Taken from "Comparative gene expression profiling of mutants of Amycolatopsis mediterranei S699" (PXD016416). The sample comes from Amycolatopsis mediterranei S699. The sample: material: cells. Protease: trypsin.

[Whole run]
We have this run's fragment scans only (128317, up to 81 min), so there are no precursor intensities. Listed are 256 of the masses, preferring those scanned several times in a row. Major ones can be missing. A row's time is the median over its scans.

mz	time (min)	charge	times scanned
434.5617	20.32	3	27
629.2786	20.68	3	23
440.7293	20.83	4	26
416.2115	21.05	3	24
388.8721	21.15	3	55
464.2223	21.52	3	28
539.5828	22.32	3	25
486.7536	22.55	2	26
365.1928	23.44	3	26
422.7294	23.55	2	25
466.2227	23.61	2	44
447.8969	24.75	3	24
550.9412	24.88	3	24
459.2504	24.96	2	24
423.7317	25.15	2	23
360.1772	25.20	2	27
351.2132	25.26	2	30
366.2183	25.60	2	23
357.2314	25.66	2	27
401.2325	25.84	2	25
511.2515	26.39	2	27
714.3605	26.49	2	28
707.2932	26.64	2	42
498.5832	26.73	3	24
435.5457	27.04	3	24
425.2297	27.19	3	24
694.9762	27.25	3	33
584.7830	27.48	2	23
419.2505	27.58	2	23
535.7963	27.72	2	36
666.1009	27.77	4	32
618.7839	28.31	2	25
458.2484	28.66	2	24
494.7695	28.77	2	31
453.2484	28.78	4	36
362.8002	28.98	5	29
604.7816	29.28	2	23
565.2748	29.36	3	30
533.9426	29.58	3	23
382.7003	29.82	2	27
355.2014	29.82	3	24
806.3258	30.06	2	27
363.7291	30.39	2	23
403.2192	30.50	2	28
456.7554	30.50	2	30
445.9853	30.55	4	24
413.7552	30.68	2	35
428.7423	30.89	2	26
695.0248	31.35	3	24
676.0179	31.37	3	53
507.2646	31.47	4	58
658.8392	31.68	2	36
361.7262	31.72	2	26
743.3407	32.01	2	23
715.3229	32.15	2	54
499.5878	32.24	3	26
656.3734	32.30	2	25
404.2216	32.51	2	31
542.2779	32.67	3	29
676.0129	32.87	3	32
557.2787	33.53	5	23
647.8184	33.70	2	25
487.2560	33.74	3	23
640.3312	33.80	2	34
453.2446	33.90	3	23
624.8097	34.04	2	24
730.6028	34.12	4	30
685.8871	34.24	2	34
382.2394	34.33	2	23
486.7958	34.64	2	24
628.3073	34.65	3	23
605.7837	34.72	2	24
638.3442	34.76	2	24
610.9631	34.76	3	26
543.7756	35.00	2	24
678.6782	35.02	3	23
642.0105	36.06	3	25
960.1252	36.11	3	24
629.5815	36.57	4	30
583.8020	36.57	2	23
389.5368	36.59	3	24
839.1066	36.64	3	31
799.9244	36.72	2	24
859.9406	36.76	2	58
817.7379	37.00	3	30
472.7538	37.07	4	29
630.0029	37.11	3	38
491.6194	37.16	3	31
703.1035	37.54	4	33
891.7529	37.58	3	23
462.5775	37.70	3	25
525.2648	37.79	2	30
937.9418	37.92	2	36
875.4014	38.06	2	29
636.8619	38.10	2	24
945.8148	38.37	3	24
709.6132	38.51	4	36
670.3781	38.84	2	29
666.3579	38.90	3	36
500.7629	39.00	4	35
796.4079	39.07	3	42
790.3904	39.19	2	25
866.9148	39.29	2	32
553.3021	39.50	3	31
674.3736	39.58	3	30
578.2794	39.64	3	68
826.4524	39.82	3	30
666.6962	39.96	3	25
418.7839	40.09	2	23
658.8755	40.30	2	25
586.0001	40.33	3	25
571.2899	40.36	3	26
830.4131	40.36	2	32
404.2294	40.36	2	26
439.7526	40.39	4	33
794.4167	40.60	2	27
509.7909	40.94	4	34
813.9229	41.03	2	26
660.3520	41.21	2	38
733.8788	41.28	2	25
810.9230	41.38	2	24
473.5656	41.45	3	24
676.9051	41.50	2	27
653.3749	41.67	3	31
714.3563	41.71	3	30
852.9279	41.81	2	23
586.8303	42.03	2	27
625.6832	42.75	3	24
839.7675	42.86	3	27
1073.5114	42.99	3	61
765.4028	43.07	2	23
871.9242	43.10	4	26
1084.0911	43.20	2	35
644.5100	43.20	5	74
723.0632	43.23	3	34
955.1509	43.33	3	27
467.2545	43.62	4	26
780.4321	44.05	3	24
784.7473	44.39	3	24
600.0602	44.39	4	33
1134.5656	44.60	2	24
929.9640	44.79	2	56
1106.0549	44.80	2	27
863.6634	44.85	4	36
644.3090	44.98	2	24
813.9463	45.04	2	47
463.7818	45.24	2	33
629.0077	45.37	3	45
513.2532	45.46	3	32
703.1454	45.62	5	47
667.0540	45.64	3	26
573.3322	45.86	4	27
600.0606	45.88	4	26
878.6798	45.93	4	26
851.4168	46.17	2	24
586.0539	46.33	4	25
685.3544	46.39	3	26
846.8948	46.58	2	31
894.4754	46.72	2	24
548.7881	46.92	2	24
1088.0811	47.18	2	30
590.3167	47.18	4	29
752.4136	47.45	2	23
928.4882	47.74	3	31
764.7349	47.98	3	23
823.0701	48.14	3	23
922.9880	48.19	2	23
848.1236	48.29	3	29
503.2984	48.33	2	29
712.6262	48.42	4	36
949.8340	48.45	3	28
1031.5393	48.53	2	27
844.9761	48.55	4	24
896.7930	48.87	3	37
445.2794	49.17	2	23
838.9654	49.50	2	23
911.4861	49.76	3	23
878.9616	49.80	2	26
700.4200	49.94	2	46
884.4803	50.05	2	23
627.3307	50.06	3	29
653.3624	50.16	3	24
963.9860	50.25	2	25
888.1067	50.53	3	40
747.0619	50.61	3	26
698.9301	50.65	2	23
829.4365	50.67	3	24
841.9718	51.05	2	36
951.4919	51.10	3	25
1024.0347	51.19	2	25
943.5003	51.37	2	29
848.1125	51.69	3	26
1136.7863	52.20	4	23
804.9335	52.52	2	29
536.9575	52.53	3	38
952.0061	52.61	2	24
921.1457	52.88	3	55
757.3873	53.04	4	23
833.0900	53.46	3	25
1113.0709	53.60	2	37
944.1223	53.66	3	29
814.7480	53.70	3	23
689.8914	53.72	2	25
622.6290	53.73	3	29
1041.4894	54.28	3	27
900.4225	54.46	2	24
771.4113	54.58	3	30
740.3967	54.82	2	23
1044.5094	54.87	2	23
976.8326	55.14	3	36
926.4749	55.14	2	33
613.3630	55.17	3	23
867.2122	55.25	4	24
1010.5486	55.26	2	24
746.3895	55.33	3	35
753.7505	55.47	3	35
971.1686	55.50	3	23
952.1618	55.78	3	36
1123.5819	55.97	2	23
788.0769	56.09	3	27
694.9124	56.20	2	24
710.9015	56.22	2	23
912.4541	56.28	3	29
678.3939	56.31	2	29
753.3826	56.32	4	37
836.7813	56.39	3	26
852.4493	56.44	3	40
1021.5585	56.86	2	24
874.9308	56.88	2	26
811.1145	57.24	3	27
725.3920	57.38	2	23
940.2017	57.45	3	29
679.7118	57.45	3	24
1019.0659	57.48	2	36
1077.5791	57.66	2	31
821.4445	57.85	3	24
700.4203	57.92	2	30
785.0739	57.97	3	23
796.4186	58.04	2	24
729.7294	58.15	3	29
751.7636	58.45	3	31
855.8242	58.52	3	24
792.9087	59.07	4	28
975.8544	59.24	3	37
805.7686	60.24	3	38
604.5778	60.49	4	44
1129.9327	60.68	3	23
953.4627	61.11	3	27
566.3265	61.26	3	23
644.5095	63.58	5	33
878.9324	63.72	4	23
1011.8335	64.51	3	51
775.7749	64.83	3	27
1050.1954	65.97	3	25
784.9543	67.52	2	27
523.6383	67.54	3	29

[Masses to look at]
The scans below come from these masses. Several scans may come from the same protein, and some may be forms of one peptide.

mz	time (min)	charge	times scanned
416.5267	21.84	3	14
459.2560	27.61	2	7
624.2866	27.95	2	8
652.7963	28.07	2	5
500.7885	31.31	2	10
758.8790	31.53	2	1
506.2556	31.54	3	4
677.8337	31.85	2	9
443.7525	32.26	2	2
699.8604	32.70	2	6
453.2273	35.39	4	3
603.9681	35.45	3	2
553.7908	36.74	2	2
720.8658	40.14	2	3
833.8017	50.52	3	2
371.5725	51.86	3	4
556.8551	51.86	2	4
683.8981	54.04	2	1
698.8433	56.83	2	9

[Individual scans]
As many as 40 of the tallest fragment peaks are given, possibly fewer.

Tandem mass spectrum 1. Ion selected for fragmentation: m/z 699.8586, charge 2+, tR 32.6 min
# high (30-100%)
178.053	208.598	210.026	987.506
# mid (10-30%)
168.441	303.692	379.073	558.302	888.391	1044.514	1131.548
Putative peptide: APVSGPGGAFPASQR
Probability: 0.90
Fragment ions:
- y5, 558.302
- y10, 987.506
- y11, 1044.514
- y12, 1131.548

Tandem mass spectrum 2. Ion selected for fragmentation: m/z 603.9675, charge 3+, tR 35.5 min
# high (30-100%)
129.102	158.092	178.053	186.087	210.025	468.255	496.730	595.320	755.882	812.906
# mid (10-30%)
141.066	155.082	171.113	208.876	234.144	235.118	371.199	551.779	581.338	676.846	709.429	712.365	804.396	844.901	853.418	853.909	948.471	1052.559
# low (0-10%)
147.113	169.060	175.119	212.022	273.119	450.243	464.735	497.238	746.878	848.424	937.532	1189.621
Putative peptide: NANSAYHDEVKLPHSK
Probability: 0.99
Fragment ions:
- y1-H2O, 129.102
- y1, 147.113
- a2, 158.092
- b2-NH3, 169.060
- b2, 186.087
- y2, 234.144
- int(PH), 235.118
- int(ANS), 273.119
- y3, 371.199
- y4-H2O, 450.243
- y4, 468.255
- y5, 581.338
- y10++, 595.320
- y11++, 676.846
- y6, 709.429
- y12++, 712.365
- y13-H2O++, 746.878
- y13++, 755.882
- y14-NH3++, 804.396
- y14++, 812.906
- y15++, 848.424
- y8, 937.532
- y9, 1052.559
- y10, 1189.621

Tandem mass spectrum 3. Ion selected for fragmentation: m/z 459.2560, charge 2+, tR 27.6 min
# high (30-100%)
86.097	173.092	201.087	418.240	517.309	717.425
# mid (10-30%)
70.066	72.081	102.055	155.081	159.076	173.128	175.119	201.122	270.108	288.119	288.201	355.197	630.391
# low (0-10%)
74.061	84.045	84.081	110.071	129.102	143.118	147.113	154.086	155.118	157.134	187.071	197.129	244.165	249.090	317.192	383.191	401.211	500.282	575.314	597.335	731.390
Putative peptide: AESIVTAAR
Probability: 0.99
Fragment ions:
- immonium V, 72.081
- immonium T, 74.061
- immonium E-H2O, 84.045
- immonium L/I, 86.097
- immonium E, 102.055
- a2, 173.092
- int(SI-CO), 173.128
- y1, 175.119
- b2, 201.087
- int(SI), 201.122
- b3-H2O, 270.108
- b3, 288.119
- y3, 317.192
- b4-H2O, 383.191
- y4-NH3, 401.211
- y4, 418.240
- y5-NH3, 500.282
- y5, 517.309
- y6, 630.391
- y7, 717.425

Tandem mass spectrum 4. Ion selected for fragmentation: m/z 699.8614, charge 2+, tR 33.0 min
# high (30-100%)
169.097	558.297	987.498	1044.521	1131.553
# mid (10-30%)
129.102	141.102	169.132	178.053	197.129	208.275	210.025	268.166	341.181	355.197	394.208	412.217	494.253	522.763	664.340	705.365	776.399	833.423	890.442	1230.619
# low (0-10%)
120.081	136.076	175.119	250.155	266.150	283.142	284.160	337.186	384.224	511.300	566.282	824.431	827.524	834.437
Same precursor as scan 1 and at about the same time. Shared peaks include that scan's y5, y10, y11 and y12.
Putative peptide: APVSGPGGAFPASQR
Probability: 0.99
Fragment ions:
- immonium F, 120.081
- a2, 141.102
- b2, 169.097
- int(PV-CO), 169.132
- y1, 175.119
- int(PV), 197.129
- b3-H2O, 250.155
- int(PVS-H2O), 266.150
- b3, 268.166
- int(PVS), 284.160
- b4-H2O, 337.186
- int(PVSG), 341.181
- b4, 355.197
- a5, 384.224
- b5-H2O, 394.208
- b5, 412.217
- y10++, 494.253
- y11++, 522.763
- y5, 558.297
- y12++, 566.282
- y14++, 664.340
- y6, 705.365
- y7, 776.399
- y8, 833.423
- y9, 890.442
- y10, 987.498
- y11, 1044.521
- y12, 1131.553
- y13, 1230.619

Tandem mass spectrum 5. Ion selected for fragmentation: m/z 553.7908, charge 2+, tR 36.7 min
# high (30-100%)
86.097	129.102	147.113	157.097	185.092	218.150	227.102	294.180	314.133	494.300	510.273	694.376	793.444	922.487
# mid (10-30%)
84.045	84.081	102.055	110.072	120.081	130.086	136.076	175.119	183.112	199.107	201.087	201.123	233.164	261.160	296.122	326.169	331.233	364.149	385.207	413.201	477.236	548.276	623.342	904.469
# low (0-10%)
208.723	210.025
Putative peptide: SPEVAEYLAK
Probability: 0.99
Fragment ions:
- immonium E-H2O, 84.045
- immonium K-NH3, 84.081
- immonium L/I, 86.097
- immonium E, 102.055
- y1-H2O, 129.102
- y1-NH3, 130.086
- immonium Y, 136.076
- y1, 147.113
- a2, 157.097
- b2, 185.092
- int(PE-CO), 199.107
- int(AE), 201.087
- y2-NH3, 201.123
- y2, 218.150
- int(PE), 227.102
- b3-H2O, 296.122
- b3, 314.133
- int(PEV), 326.169
- y3, 331.233
- int(AEY), 364.149
- a4, 385.207
- b4, 413.201
- int(AEYL), 477.236
- y4, 494.300
- y9++, 510.273
- y5, 623.342
- y6, 694.376
- y7, 793.444
- y8-H2O, 904.469
- y8, 922.487

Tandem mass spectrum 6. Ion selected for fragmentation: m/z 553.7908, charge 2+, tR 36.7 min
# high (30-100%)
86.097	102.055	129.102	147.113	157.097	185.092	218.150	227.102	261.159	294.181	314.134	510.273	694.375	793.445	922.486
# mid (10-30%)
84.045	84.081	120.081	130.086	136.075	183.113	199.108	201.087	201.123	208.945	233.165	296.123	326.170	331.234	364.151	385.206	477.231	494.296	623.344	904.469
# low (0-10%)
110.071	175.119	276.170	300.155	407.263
The same precursor as scan 5 and at about the same time. Recurring here: that scan's y2, y3, y4, y5, y6, y7, y8 and y9++.
Putative peptide: SPEVAEYLAK
Probability: 0.99
Fragment ions:
- immonium E-H2O, 84.045
- immonium K-NH3, 84.081
- immonium L/I, 86.097
- immonium E, 102.055
- y1-H2O, 129.102
- y1-NH3, 130.086
- immonium Y, 136.075
- y1, 147.113
- a2, 157.097
- b2, 185.092
- int(PE-CO), 199.108
- int(AE), 201.087
- y2-NH3, 201.123
- y2, 218.150
- int(PE), 227.102
- b3-H2O, 296.123
- int(EVA), 300.155
- b3, 314.134
- int(PEV), 326.170
- y3, 331.234
- int(AEY), 364.151
- int(AEYL), 477.231
- y4, 494.296
- y9++, 510.273
- y5, 623.344
- y6, 694.375
- y7, 793.445
- y8-H2O, 904.469
- y8, 922.486

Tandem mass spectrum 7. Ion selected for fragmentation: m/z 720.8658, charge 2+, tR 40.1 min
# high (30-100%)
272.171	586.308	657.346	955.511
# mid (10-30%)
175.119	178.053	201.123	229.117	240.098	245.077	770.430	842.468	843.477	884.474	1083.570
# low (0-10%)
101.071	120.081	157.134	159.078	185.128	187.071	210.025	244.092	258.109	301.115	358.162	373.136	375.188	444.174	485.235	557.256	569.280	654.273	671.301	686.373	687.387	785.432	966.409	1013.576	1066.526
Putative peptide: LDEQANLAPWQR
Probability: 0.99
Fragment ions:
- immonium Q, 101.071
- int(LA-CO), 157.134
- y1, 175.119
- int(LA), 185.128
- a2, 201.123
- b2, 229.117
- int(EQ-H2O), 240.098
- int(DE), 245.077
- int(EQ), 258.109
- b3, 358.162
- int(DEQ), 373.136
- int(DEQA), 444.174
- b5, 557.256
- y4-NH3, 569.280
- y4, 586.308
- b6-NH3, 654.273
- y5, 657.346
- b6, 671.301
- y6, 770.430
- y7, 884.474
- y8, 955.511
- y9, 1083.570

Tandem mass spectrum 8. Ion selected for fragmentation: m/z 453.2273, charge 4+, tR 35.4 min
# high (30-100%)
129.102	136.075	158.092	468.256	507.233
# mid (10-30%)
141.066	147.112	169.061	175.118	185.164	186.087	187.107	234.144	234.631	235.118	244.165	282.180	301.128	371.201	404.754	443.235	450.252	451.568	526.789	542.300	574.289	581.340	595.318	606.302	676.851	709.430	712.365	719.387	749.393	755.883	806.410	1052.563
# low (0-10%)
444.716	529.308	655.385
Same neutral mass as scan 2, at another charge and at about the same time. The peaks in common include that scan's y4, y5, y6, y9, y10++, y11++, y12++ and y13++.
Putative peptide: NANSAYHDEVKLPHSK
Probability: 0.99
Fragment ions:
- y1-H2O, 129.102
- immonium Y, 136.075
- y1, 147.112
- a2, 158.092
- b2-NH3, 169.061
- b2, 186.087
- y2, 234.144
- y4++, 234.631
- int(PH), 235.118
- int(YH), 301.128
- y3, 371.201
- y7++, 404.754
- y11+++, 451.568
- y4, 468.256
- y9++, 526.789
- y5, 581.340
- y10++, 595.318
- y11++, 676.851
- y6, 709.430
- y12++, 712.365
- y13++, 755.883
- y9, 1052.563

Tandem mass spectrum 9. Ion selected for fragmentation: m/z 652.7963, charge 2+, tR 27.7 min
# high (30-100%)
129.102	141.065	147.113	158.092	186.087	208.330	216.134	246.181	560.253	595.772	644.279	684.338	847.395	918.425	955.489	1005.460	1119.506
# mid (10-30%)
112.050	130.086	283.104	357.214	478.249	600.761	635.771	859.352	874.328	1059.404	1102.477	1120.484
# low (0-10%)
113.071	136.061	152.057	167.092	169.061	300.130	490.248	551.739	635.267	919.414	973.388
Compared with scan 2, the neutral mass is about 505.30 Da lighter. Shared peaks include scan 2's b2 and y1. Shifted by that mass, divided by the ion's charge: scan 2's y14++ to 560.253 (y9++ here), y15++ to 595.772 (y10++ here).
Putative peptide: NANSAYH[Carbamidomethyl]DEVK
Probability: 0.70
Other possibilities: something else, 0.30
Fragment ions:
- y1-H2O, 129.102
- y1-NH3, 130.086
- y1, 147.113
- a2, 158.092
- b2-NH3, 169.061
- b2, 186.087
- y2, 246.181
- b3-NH3, 283.104
- b3, 300.130
- y3-H2O, 357.214
- y4, 490.248
- y9-NH3++, 551.739
- y9++, 560.253
- y10++, 595.772
- p-NH3++, 644.279
- y5, 684.338
- y6, 847.395
- y7, 918.425
- y8, 1005.460
- b9, 1059.404
- y9-NH3, 1102.477
- y9, 1119.506

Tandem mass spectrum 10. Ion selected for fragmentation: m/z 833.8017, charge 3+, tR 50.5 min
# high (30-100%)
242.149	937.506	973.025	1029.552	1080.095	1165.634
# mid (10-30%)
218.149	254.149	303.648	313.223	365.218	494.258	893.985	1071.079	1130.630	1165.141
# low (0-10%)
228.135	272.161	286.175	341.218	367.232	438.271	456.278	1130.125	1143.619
Putative peptide: AVAVTLASGSVGTRPDVPTIIEFAK
Probability: 0.90
Fragment ions:
- y2, 218.149
- b3, 242.149
- int(AVT-H2O), 254.149
- int(AVT), 272.161
- int(TLA), 286.175
- a4, 313.223
- b4, 341.218
- y3, 365.218
- y4, 494.258
- y17++, 893.985
- y18++, 937.506
- y19++, 973.025
- y20++, 1029.552
- y21-H2O++, 1071.079
- y21++, 1080.095
- y23++, 1165.141

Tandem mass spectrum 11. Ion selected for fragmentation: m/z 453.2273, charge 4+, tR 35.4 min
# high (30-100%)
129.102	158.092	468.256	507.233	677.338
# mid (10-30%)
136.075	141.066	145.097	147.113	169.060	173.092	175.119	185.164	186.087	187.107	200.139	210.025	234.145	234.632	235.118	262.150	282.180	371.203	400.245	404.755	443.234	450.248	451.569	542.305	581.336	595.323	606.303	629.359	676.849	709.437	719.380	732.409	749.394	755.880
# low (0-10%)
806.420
Same precursor as scan 8 and at about the same time. Shared peaks include that scan's y4++, y5, y6, y7++, y10++, y11++, y11+++ and y13++.
Putative peptide: NANSAYHDEVKLPHSK
Probability: 0.99
Fragment ions:
- y1-H2O, 129.102
- immonium Y, 136.075
- y1, 147.113
- a2, 158.092
- b2-NH3, 169.060
- b2, 186.087
- y2, 234.145
- y4++, 234.632
- int(PH), 235.118
- y3, 371.203
- y7++, 404.755
- y4-H2O, 450.248
- y11+++, 451.569
- y4, 468.256
- y5, 581.336
- y10++, 595.323
- y11++, 676.849
- y6, 709.437
- y13++, 755.880

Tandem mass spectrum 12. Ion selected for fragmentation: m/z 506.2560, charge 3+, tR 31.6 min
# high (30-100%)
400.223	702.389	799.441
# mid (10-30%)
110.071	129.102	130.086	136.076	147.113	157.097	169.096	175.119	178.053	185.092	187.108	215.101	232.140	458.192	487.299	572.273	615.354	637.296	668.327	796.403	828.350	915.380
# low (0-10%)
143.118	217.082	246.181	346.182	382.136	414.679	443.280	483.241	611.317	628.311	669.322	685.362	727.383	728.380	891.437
Putative peptide: LRNANSAYHDEVK
Probability: 0.90
Fragment ions:
- immonium H, 110.071
- y1-H2O, 129.102
- y1-NH3, 130.086
- immonium Y, 136.076
- y1, 147.113
- y2, 246.181
- b7, 727.383

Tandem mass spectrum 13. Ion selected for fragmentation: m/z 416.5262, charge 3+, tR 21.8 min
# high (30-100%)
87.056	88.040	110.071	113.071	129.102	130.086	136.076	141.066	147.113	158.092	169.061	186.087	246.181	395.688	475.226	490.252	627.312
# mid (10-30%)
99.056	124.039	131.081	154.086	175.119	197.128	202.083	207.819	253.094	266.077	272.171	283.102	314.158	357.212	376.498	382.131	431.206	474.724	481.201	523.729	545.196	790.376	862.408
Against scan 8, this peptide measures about 562.32 Da lighter. Recurring here: that scan's b2 and y1. Moved by the same mass, divided by the ion's charge: scan 8's y9 to 490.252 (y4 here), y10++ to 314.158 (y5++ here), y11++ to 395.688 (y6++ here), y12++ to 431.206 (y7++ here), y13++ to 474.724 (y8++ here).
Putative peptide: NANSAYHDEVK
Probability: 0.99
Fragment ions:
- a1, 87.056
- immonium D, 88.040
- immonium H, 110.071
- y1-H2O, 129.102
- y1-NH3, 130.086
- immonium Y, 136.076
- y1, 147.113
- a2, 158.092
- b2-NH3, 169.061
- b2, 186.087
- int(NS), 202.083
- y2, 246.181
- int(HD), 253.094
- b3-NH3, 283.102
- y5++, 314.158
- y3-H2O, 357.212
- y6++, 395.688
- y7++, 431.206
- y8++, 474.724
- int(HDEV), 481.201
- y4, 490.252
- int(YHDE), 545.196
- y5, 627.312
- y6, 790.376

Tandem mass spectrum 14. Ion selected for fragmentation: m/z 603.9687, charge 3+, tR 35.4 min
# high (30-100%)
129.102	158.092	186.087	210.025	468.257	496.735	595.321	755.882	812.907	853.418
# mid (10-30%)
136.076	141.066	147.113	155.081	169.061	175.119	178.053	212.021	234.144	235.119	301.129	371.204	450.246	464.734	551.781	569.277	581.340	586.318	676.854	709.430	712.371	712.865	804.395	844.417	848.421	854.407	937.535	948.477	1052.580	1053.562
The same precursor as scan 2 and at about the same time. The peaks in common include that scan's y8, y9, y10++, y11++, y12++, y13++, y14++ and y15++.
Putative peptide: NANSAYHDEVKLPHSK
Probability: 0.99
Fragment ions:
- y1-H2O, 129.102
- immonium Y, 136.076
- y1, 147.113
- a2, 158.092
- b2-NH3, 169.061
- b2, 186.087
- y2, 234.144
- int(PH), 235.119
- int(YH), 301.129
- y3, 371.204
- y4-H2O, 450.246
- y4, 468.257
- y5, 581.340
- y10-H2O++, 586.318
- y10++, 595.321
- y11++, 676.854
- y6, 709.430
- y12++, 712.371
- y13++, 755.882
- y14-NH3++, 804.395
- y14++, 812.907
- y15++, 848.421
- y8, 937.535
- y9, 1052.580

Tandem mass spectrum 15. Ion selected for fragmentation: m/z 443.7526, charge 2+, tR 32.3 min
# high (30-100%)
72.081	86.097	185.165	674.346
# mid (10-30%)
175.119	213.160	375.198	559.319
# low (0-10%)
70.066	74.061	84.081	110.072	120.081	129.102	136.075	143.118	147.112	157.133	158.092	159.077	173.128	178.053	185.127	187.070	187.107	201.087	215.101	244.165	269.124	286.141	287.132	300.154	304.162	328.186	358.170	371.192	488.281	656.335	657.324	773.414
Putative peptide: LVDALAER
Probability: 0.85
Other possibilities: LVDAIAER, 0.15
Mass alone cannot separate the I and L versions.
Fragment ions (first sequence):
- immonium V, 72.081
- immonium L/I, 86.097
- int(AL-CO), 157.133
- y1-NH3, 158.092
- int(DA-CO), 159.077
- y1, 175.119
- int(AL), 185.127
- a2, 185.165
- int(DA), 187.070
- int(VD-CO), 187.107
- int(AE), 201.087
- b2, 213.160
- int(VD), 215.101
- int(VDA), 286.141
- y2-NH3, 287.132
- int(DAL), 300.154
- y2, 304.162
- b3, 328.186
- y3-NH3, 358.170
- int(DALA), 371.192
- y3, 375.198
- y4, 488.281
- y5, 559.319
- y6-H2O, 656.335
- y6-NH3, 657.324
- y6, 674.346
- y7, 773.414

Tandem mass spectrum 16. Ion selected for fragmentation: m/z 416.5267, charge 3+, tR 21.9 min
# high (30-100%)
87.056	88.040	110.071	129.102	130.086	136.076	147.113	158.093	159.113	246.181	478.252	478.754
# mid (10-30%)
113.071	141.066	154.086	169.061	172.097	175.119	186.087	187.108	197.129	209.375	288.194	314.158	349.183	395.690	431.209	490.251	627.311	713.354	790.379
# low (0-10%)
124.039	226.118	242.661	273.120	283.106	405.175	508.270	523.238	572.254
The same precursor as scan 13 and at about the same time. The peaks in common include that scan's y1, y2, y4, y5, y5++, y6, y6++ and y7++.
Putative peptide: NANSAYHDEVK
Probability: 0.99
Fragment ions:
- a1, 87.056
- immonium D, 88.040
- immonium H, 110.071
- y1-H2O, 129.102
- y1-NH3, 130.086
- immonium Y, 136.076
- y1, 147.113
- a2, 158.093
- b2-NH3, 169.061
- b2, 186.087
- y2, 246.181
- int(ANS), 273.120
- b3-NH3, 283.106
- y5++, 314.158
- y6++, 395.690
- y7++, 431.209
- y4, 490.251
- y9-NH3++, 523.238
- y5, 627.311
- y6, 790.379

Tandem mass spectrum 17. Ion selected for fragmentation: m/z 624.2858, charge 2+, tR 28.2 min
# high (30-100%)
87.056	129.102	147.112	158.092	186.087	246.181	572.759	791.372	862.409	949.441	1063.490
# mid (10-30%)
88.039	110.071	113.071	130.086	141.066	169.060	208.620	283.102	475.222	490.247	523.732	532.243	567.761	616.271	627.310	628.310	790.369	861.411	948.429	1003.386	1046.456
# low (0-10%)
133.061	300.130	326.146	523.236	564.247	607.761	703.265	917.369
Same neutral mass as scan 13, in a different charge state, but 6 min later. The peaks in common include scan 13's b2, y1, y2, y4, y5 and y6.
Putative peptide: NANSAYHDEVK
Probability: 0.99
Fragment ions:
- a1, 87.056
- immonium D, 88.039
- immonium H, 110.071
- y1-H2O, 129.102
- y1-NH3, 130.086
- y1, 147.112
- a2, 158.092
- b2-NH3, 169.060
- b2, 186.087
- y2, 246.181
- b3-NH3, 283.102
- b3, 300.130
- y4, 490.247
- y9-NH3++, 523.236
- y5, 627.310
- y6, 790.369
- y7, 861.411
- y8, 948.429

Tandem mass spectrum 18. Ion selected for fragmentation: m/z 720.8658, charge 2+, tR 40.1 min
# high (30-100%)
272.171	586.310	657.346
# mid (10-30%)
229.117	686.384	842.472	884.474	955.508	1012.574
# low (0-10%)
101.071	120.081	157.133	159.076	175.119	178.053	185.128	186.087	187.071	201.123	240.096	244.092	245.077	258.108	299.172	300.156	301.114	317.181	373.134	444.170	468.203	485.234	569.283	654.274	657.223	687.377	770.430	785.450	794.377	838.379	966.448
The same precursor as scan 7 and at about the same time. Shared peaks include scan 7's b2, y1, y4, y5, y6, y7 and y8.
Putative peptide: LDEQANLAPWQR
Probability: 0.99
Fragment ions:
- immonium Q, 101.071
- y1, 175.119
- int(AN), 186.087
- a2, 201.123
- b2, 229.117
- int(EQ-H2O), 240.096
- int(DE), 245.077
- int(EQ), 258.108
- int(ANL), 299.172
- int(DEQ), 373.134
- int(DEQA), 444.170
- b4-H2O, 468.203
- y4-NH3, 569.283
- y4, 586.310
- b6-NH3, 654.274
- y5, 657.346
- y6, 770.430
- y7, 884.474
- y8, 955.508
Probably mixed in: LADQGIGVTVVDPR (2+, m/z 720.40): b2 185.128, y2 272.171, b3 300.156, b5 485.234, y6 686.384, y7 785.450, y8 842.472, y10 1012.574

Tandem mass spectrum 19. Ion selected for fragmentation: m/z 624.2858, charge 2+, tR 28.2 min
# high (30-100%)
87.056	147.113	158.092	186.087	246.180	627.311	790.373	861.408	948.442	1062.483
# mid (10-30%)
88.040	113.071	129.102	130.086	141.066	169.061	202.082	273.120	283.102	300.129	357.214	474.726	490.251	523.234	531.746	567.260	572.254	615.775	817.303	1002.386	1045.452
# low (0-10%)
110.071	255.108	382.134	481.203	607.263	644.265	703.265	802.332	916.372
Same precursor as scan 17 and at about the same time. Recurring here: scan 17's b3, y1, y2, y4, y5, y6, y7 and y8.
Putative peptide: NANSAYHDEVK
Probability: 0.99
Fragment ions:
- a1, 87.056
- immonium D, 88.040
- immonium H, 110.071
- y1-H2O, 129.102
- y1-NH3, 130.086
- y1, 147.113
- a2, 158.092
- b2-NH3, 169.061
- b2, 186.087
- int(NS), 202.082
- y2, 246.180
- int(ANS-H2O), 255.108
- int(ANS), 273.120
- b3-NH3, 283.102
- b3, 300.129
- y3-H2O, 357.214
- int(HDE), 382.134
- y8++, 474.726
- int(HDEV), 481.203
- y4, 490.251
- y9-NH3++, 523.234
- y9++, 531.746
- y10++, 567.260
- p-NH3++, 615.775
- y5, 627.311
- y6, 790.373
- y7, 861.408
- y8, 948.442
- b9, 1002.386
- y9-NH3, 1045.452
- y9, 1062.483

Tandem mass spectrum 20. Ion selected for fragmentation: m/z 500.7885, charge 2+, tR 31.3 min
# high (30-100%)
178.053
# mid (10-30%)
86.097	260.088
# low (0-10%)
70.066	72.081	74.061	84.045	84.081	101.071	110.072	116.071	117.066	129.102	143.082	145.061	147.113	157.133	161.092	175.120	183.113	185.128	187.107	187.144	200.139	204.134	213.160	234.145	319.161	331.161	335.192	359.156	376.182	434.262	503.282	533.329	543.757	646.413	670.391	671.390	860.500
Putative peptide: no reliable match

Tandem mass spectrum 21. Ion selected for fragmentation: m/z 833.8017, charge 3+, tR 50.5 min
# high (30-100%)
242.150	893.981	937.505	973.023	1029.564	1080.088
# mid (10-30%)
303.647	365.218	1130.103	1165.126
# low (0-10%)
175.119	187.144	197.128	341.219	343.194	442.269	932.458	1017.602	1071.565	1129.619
The same precursor as scan 10 and at about the same time. Recurring here: scan 10's b3, b4, y3, y17++, y18++, y19++, y20++ and y21++.
Putative peptide: AVAVTLASGSVGTRPDVPTIIEFAK
Probability: 0.90
Fragment ions:
- int(VP), 197.128
- b3, 242.150
- b4, 341.219
- y3, 365.218
- b5, 442.269
- y17++, 893.981
- y18++, 937.505
- y19++, 973.023
- y9, 1017.602
- y20++, 1029.564
- y21-NH3++, 1071.565
- y21++, 1080.088
- y22++, 1129.619

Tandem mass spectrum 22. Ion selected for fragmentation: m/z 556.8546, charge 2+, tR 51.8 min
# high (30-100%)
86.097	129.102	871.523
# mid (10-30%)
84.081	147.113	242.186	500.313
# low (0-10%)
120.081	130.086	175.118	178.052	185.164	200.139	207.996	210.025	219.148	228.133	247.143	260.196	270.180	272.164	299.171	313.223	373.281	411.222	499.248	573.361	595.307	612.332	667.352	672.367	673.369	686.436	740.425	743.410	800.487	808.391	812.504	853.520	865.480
Putative peptide: LKANIAEILK
Probability: 0.99
Fragment ions:
- immonium K-NH3, 84.081
- immonium L/I, 86.097
- y1-H2O, 129.102
- y1-NH3, 130.086
- y1, 147.113
- int(KA), 200.139
- int(NI), 228.133
- b2, 242.186
- y2, 260.196
- int(ANI), 299.171
- b3, 313.223
- y3, 373.281
- y9++, 500.313
- y5, 573.361
- b7, 740.425
- y7, 800.487
- b8, 853.520
- y8, 871.523

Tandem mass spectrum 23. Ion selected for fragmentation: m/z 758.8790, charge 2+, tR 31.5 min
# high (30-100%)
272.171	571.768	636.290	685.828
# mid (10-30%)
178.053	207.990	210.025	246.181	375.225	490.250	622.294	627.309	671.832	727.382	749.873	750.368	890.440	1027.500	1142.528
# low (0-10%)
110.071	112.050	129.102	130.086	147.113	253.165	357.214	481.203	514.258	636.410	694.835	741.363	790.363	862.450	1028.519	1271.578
The same neutral mass as scan 12, at another charge and at about the same time. The peaks in common include that scan's b7, y1 and y2.
Putative peptide: LRNANSAYHDEVK
Probability: 0.99
Fragment ions:
- immonium H, 110.071
- y1-H2O, 129.102
- y1-NH3, 130.086
- y1, 147.113
- y2, 246.181
- b2-NH3, 253.165
- y3-H2O, 357.214
- y3, 375.225
- int(HDEV), 481.203
- y4, 490.250
- b9++, 514.258
- b10++, 571.768
- y5, 627.309
- b11++, 636.290
- b12++, 685.828
- b7, 727.382
- p-H2O++, 749.873
- p-NH3++, 750.368
- y6, 790.363
- a8, 862.450
- b8, 890.440
- b9, 1027.500
- b10, 1142.528
- b11, 1271.578

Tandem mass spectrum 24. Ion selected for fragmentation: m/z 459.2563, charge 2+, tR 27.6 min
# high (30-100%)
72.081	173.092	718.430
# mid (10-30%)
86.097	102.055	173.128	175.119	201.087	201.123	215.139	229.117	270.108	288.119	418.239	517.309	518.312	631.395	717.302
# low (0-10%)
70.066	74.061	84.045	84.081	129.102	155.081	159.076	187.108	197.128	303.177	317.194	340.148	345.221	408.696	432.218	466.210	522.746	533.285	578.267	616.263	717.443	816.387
The same precursor as scan 3 and at about the same time. The peaks in common include scan 3's b2, b3, y1, y3, y4 and y5.
Putative peptide: AESIVTAAR
Probability: 0.99
Fragment ions:
- immonium V, 72.081
- immonium T, 74.061
- immonium E-H2O, 84.045
- immonium L/I, 86.097
- immonium E, 102.055
- a2, 173.092
- int(SI-CO), 173.128
- y1, 175.119
- b2, 201.087
- int(SI), 201.123
- b3-H2O, 270.108
- b3, 288.119
- y3, 317.194
- y4, 418.239
- y5, 517.309

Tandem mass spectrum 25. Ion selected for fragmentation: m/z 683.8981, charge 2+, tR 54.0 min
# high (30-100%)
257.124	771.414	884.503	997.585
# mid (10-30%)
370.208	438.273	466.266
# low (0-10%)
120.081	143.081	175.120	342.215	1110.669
Putative peptide: AANLLLPAWLER
Probability: 0.99
Fragment ions:
- b2, 143.081
- y1, 175.120
- b3, 257.124
- a4, 342.215
- b4, 370.208
- b5-NH3, 466.266
- y6, 771.414
- y7, 884.503
- y8, 997.585
- y9, 1110.669

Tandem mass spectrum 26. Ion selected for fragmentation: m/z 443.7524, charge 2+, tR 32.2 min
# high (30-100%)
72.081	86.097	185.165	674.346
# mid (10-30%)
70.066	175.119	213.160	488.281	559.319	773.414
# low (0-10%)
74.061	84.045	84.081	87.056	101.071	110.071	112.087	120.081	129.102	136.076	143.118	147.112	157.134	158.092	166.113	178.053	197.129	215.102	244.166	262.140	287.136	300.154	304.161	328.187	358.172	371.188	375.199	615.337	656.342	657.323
The same precursor as scan 15 and at about the same time. Recurring here: scan 15's b3, y1, y2, y3, y4, y5, y6 and y7.
Putative peptide: LVDALAER
Probability: 0.85
Other possibilities: LVDAIAER, 0.15
Mass alone cannot separate the I and L versions.
Fragment ions (first sequence):
- immonium V, 72.081
- immonium E-H2O, 84.045
- immonium L/I, 86.097
- immonium R-NH3, 112.087
- y1-NH3, 158.092
- y1, 175.119
- a2, 185.165
- b2, 213.160
- int(VD), 215.102
- y2-NH3, 287.136
- int(DAL), 300.154
- y2, 304.161
- b3, 328.187
- y3-NH3, 358.172
- y3, 375.199
- y4, 488.281
- y5, 559.319
- y6-H2O, 656.342
- y6-NH3, 657.323
- y6, 674.346
- y7, 773.414

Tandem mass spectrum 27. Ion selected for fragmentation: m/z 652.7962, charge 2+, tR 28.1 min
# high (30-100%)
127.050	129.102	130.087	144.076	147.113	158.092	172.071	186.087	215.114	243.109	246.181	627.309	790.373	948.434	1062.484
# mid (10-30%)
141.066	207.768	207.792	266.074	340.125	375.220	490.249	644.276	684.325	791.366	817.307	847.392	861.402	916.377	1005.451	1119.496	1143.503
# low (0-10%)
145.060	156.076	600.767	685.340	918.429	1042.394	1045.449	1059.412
Relative to scan 16, the neutral mass is about 57.02 Da heavier. Shared peaks include scan 16's y1, y2, y4, y5 and y6. Shifted by that mass: that scan's b2 to 243.109.
Putative peptide: [Carbamidomethyl]-NANSAYHDEVK
Probability: 0.80
Other possibilities: something else, 0.20
Fragment ions:
- y1-H2O, 129.102
- y1-NH3, 130.087
- a1, 144.076
- y1, 147.113
- int(AN-CO), 158.092
- b1, 172.071
- int(AN), 186.087
- a2, 215.114
- b2, 243.109
- y2, 246.181
- b3-NH3, 340.125
- y3, 375.220
- y4, 490.249
- y5, 627.309
- y6, 790.373
- y7, 861.402
- y8, 948.434
- b9-NH3, 1042.394
- y9-NH3, 1045.449
- b9, 1059.412
- y9, 1062.484

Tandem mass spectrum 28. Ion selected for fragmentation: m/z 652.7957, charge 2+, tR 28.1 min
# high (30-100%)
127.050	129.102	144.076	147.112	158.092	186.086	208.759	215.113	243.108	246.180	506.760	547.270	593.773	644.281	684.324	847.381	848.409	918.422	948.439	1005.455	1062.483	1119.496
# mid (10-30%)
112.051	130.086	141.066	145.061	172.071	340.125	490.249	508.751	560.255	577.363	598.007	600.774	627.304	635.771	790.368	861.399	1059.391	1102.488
Putative peptide: NANSAYH[Carbamidomethyl]DEVK
Probability: 0.25
Other possibilities: NANSAYHD[Carbamidomethyl]EVK, 0.20; NANSAYHDE[Carbamidomethyl]VK, 0.20; something else, 0.35
The fragments leave the site open.
Fragment ions (first sequence):
- y1-H2O, 129.102
- y1-NH3, 130.086
- y1, 147.112
- a2, 158.092
- b2, 186.086
- y2, 246.180
- y4, 490.249
- y9++, 560.255
- p-NH3++, 644.281
- y5, 684.324
- y6, 847.381
- y7, 918.422
- y8, 1005.455
- b9, 1059.391
- y9-NH3, 1102.488
- y9, 1119.496

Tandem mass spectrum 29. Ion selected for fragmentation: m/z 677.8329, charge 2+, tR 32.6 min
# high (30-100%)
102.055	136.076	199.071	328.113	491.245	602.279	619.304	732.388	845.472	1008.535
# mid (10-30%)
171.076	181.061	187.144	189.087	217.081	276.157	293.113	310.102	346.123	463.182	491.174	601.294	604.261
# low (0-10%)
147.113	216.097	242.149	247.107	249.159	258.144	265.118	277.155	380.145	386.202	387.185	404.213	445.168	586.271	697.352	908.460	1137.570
Putative peptide: unknown
Several fragments fit a peptide of similar m/z: ESEYLLQSQEK (2+, m/z 677.33): y1 147.113, b2 217.081, y2 276.157, b3 346.123, y3 404.213, y4 491.245, y5 619.304, y6 732.388, y7 845.472, y8 1008.535

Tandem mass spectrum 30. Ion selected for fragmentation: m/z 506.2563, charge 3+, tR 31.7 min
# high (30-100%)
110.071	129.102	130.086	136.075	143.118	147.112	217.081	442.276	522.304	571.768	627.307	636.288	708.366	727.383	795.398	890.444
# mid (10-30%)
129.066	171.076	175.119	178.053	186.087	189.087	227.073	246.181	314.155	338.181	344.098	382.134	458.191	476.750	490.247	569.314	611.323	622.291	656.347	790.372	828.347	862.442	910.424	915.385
The same precursor as scan 12 and at about the same time. Recurring here: that scan's b7, y1 and y2.
Putative peptide: LRNANSAYHDEVK
Probability: 0.99
Fragment ions:
- immonium H, 110.071
- y1-H2O, 129.102
- y1-NH3, 130.086
- immonium Y, 136.075
- y1, 147.112
- int(NA), 186.087
- y2, 246.181
- y5++, 314.155
- int(HDE), 382.134
- y4, 490.247
- b5, 569.314
- b10++, 571.768
- y5, 627.307
- b11++, 636.288
- b6, 656.347
- b7, 727.383
- y6, 790.372
- b8, 890.444

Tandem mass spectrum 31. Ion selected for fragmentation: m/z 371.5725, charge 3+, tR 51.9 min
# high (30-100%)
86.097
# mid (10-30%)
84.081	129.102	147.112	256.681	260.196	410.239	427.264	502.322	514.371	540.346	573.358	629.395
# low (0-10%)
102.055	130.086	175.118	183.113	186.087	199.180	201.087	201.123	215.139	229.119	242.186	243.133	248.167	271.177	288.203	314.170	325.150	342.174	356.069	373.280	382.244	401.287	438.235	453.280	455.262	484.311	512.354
Same neutral mass as scan 22, in a different charge state and at about the same time. Shared peaks include scan 22's b2, y1, y2, y3 and y5.
Putative peptide: LKANIAEILK
Probability: 0.99
Fragment ions:
- immonium K-NH3, 84.081
- immonium L/I, 86.097
- immonium E, 102.055
- y1-H2O, 129.102
- y1-NH3, 130.086
- y1, 147.112
- int(AN), 186.087
- int(AE), 201.087
- int(EI-CO), 215.139
- b2, 242.186
- int(EI), 243.133
- y2, 260.196
- int(IAE), 314.170
- y3, 373.280
- b4-NH3, 410.239
- b4, 427.264
- y4-H2O, 484.311
- y4, 502.322
- a5, 512.354
- b5, 540.346
- y5, 573.358

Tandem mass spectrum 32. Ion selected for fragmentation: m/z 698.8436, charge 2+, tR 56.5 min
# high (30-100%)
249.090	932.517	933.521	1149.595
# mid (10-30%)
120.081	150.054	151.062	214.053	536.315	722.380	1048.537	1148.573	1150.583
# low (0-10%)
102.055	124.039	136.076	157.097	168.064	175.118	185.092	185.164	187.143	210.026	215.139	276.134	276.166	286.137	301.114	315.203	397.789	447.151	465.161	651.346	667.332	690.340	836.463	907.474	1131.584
Putative peptide: TM[Oxidation]TDPIADFLTR
Probability: 0.99
Fragment ions:
- immonium F, 120.081
- y1, 175.118
- b2-CH4SO, 185.092
- b2, 249.090
- y2, 276.166
- b3-CH4SO, 286.137
- b4-H2O, 447.151
- b4, 465.161
- y4, 536.315
- y5, 651.346
- p-NH3++, 690.340
- y6, 722.380
- y8, 932.517
- y10-NH3, 1131.584
- y10, 1148.573

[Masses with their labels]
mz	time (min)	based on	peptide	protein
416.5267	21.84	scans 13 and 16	NANSAYHDEVK	rpsH
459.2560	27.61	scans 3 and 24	AESIVTAAR	Cysteine desulfurase (A0A9R0NQH3)
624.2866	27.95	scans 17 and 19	NANSAYHDEVK	rpsH
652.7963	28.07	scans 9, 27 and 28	[Carbamidomethyl]-NANSAYHDEVK (uncertain)	rpsH, if the peptide is right
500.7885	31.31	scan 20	unassigned	-
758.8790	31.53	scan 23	LRNANSAYHDEVK	rpsH
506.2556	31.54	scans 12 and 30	LRNANSAYHDEVK	rpsH
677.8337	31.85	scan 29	unassigned	-
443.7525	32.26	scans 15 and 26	LVDALAER	Cysteine desulfurase (A0A9R0NQH3)
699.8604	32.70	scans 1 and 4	APVSGPGGAFPASQR	Cysteine desulfurase (A0A9R0NQH3)
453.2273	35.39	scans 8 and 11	NANSAYHDEVKLPHSK	rpsH
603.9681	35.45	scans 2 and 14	NANSAYHDEVKLPHSK	rpsH
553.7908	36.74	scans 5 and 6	SPEVAEYLAK	Cysteine desulfurase (A0A9R0NQH3)
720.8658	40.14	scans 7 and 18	LDEQANLAPWQR	Cysteine desulfurase (A0A9R0NQH3)
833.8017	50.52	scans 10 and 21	AVAVTLASGSVGTRPDVPTIIEFAK	Cysteine desulfurase (A0A9R0NQH3)
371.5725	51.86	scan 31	LKANIAEILK	rpsH
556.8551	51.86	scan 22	LKANIAEILK	rpsH
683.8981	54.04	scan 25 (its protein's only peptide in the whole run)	AANLLLPAWLER	Short-chain dehydrogenase/reductase (A0A9R0U8I0) (rests on one peptide)
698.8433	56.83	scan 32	TM[Oxidation]TDPIADFLTR	rpsH

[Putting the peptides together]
- Scans 1, 3, 4, 5, 6, 7, 10, 15, 18, 21, 24 and 26: 6 peptides of Cysteine desulfurase (RAM_01225, A0A9R0NQH3). These scans cover residues 44-67, 94-101, 113-124, 160-184 and 339-348 of its 399 residues.
- Scans 2, 8, 11, 12, 13, 14, 16, 17, 19, 22, 23, 30, 31 and 32: 5 peptides of Small ribosomal subunit protein uS8 (rpsH, A0A9R0NRA1). These scans cover residues 2-41 of its 132 residues. Scans 9, 27 and 28 may belong here too.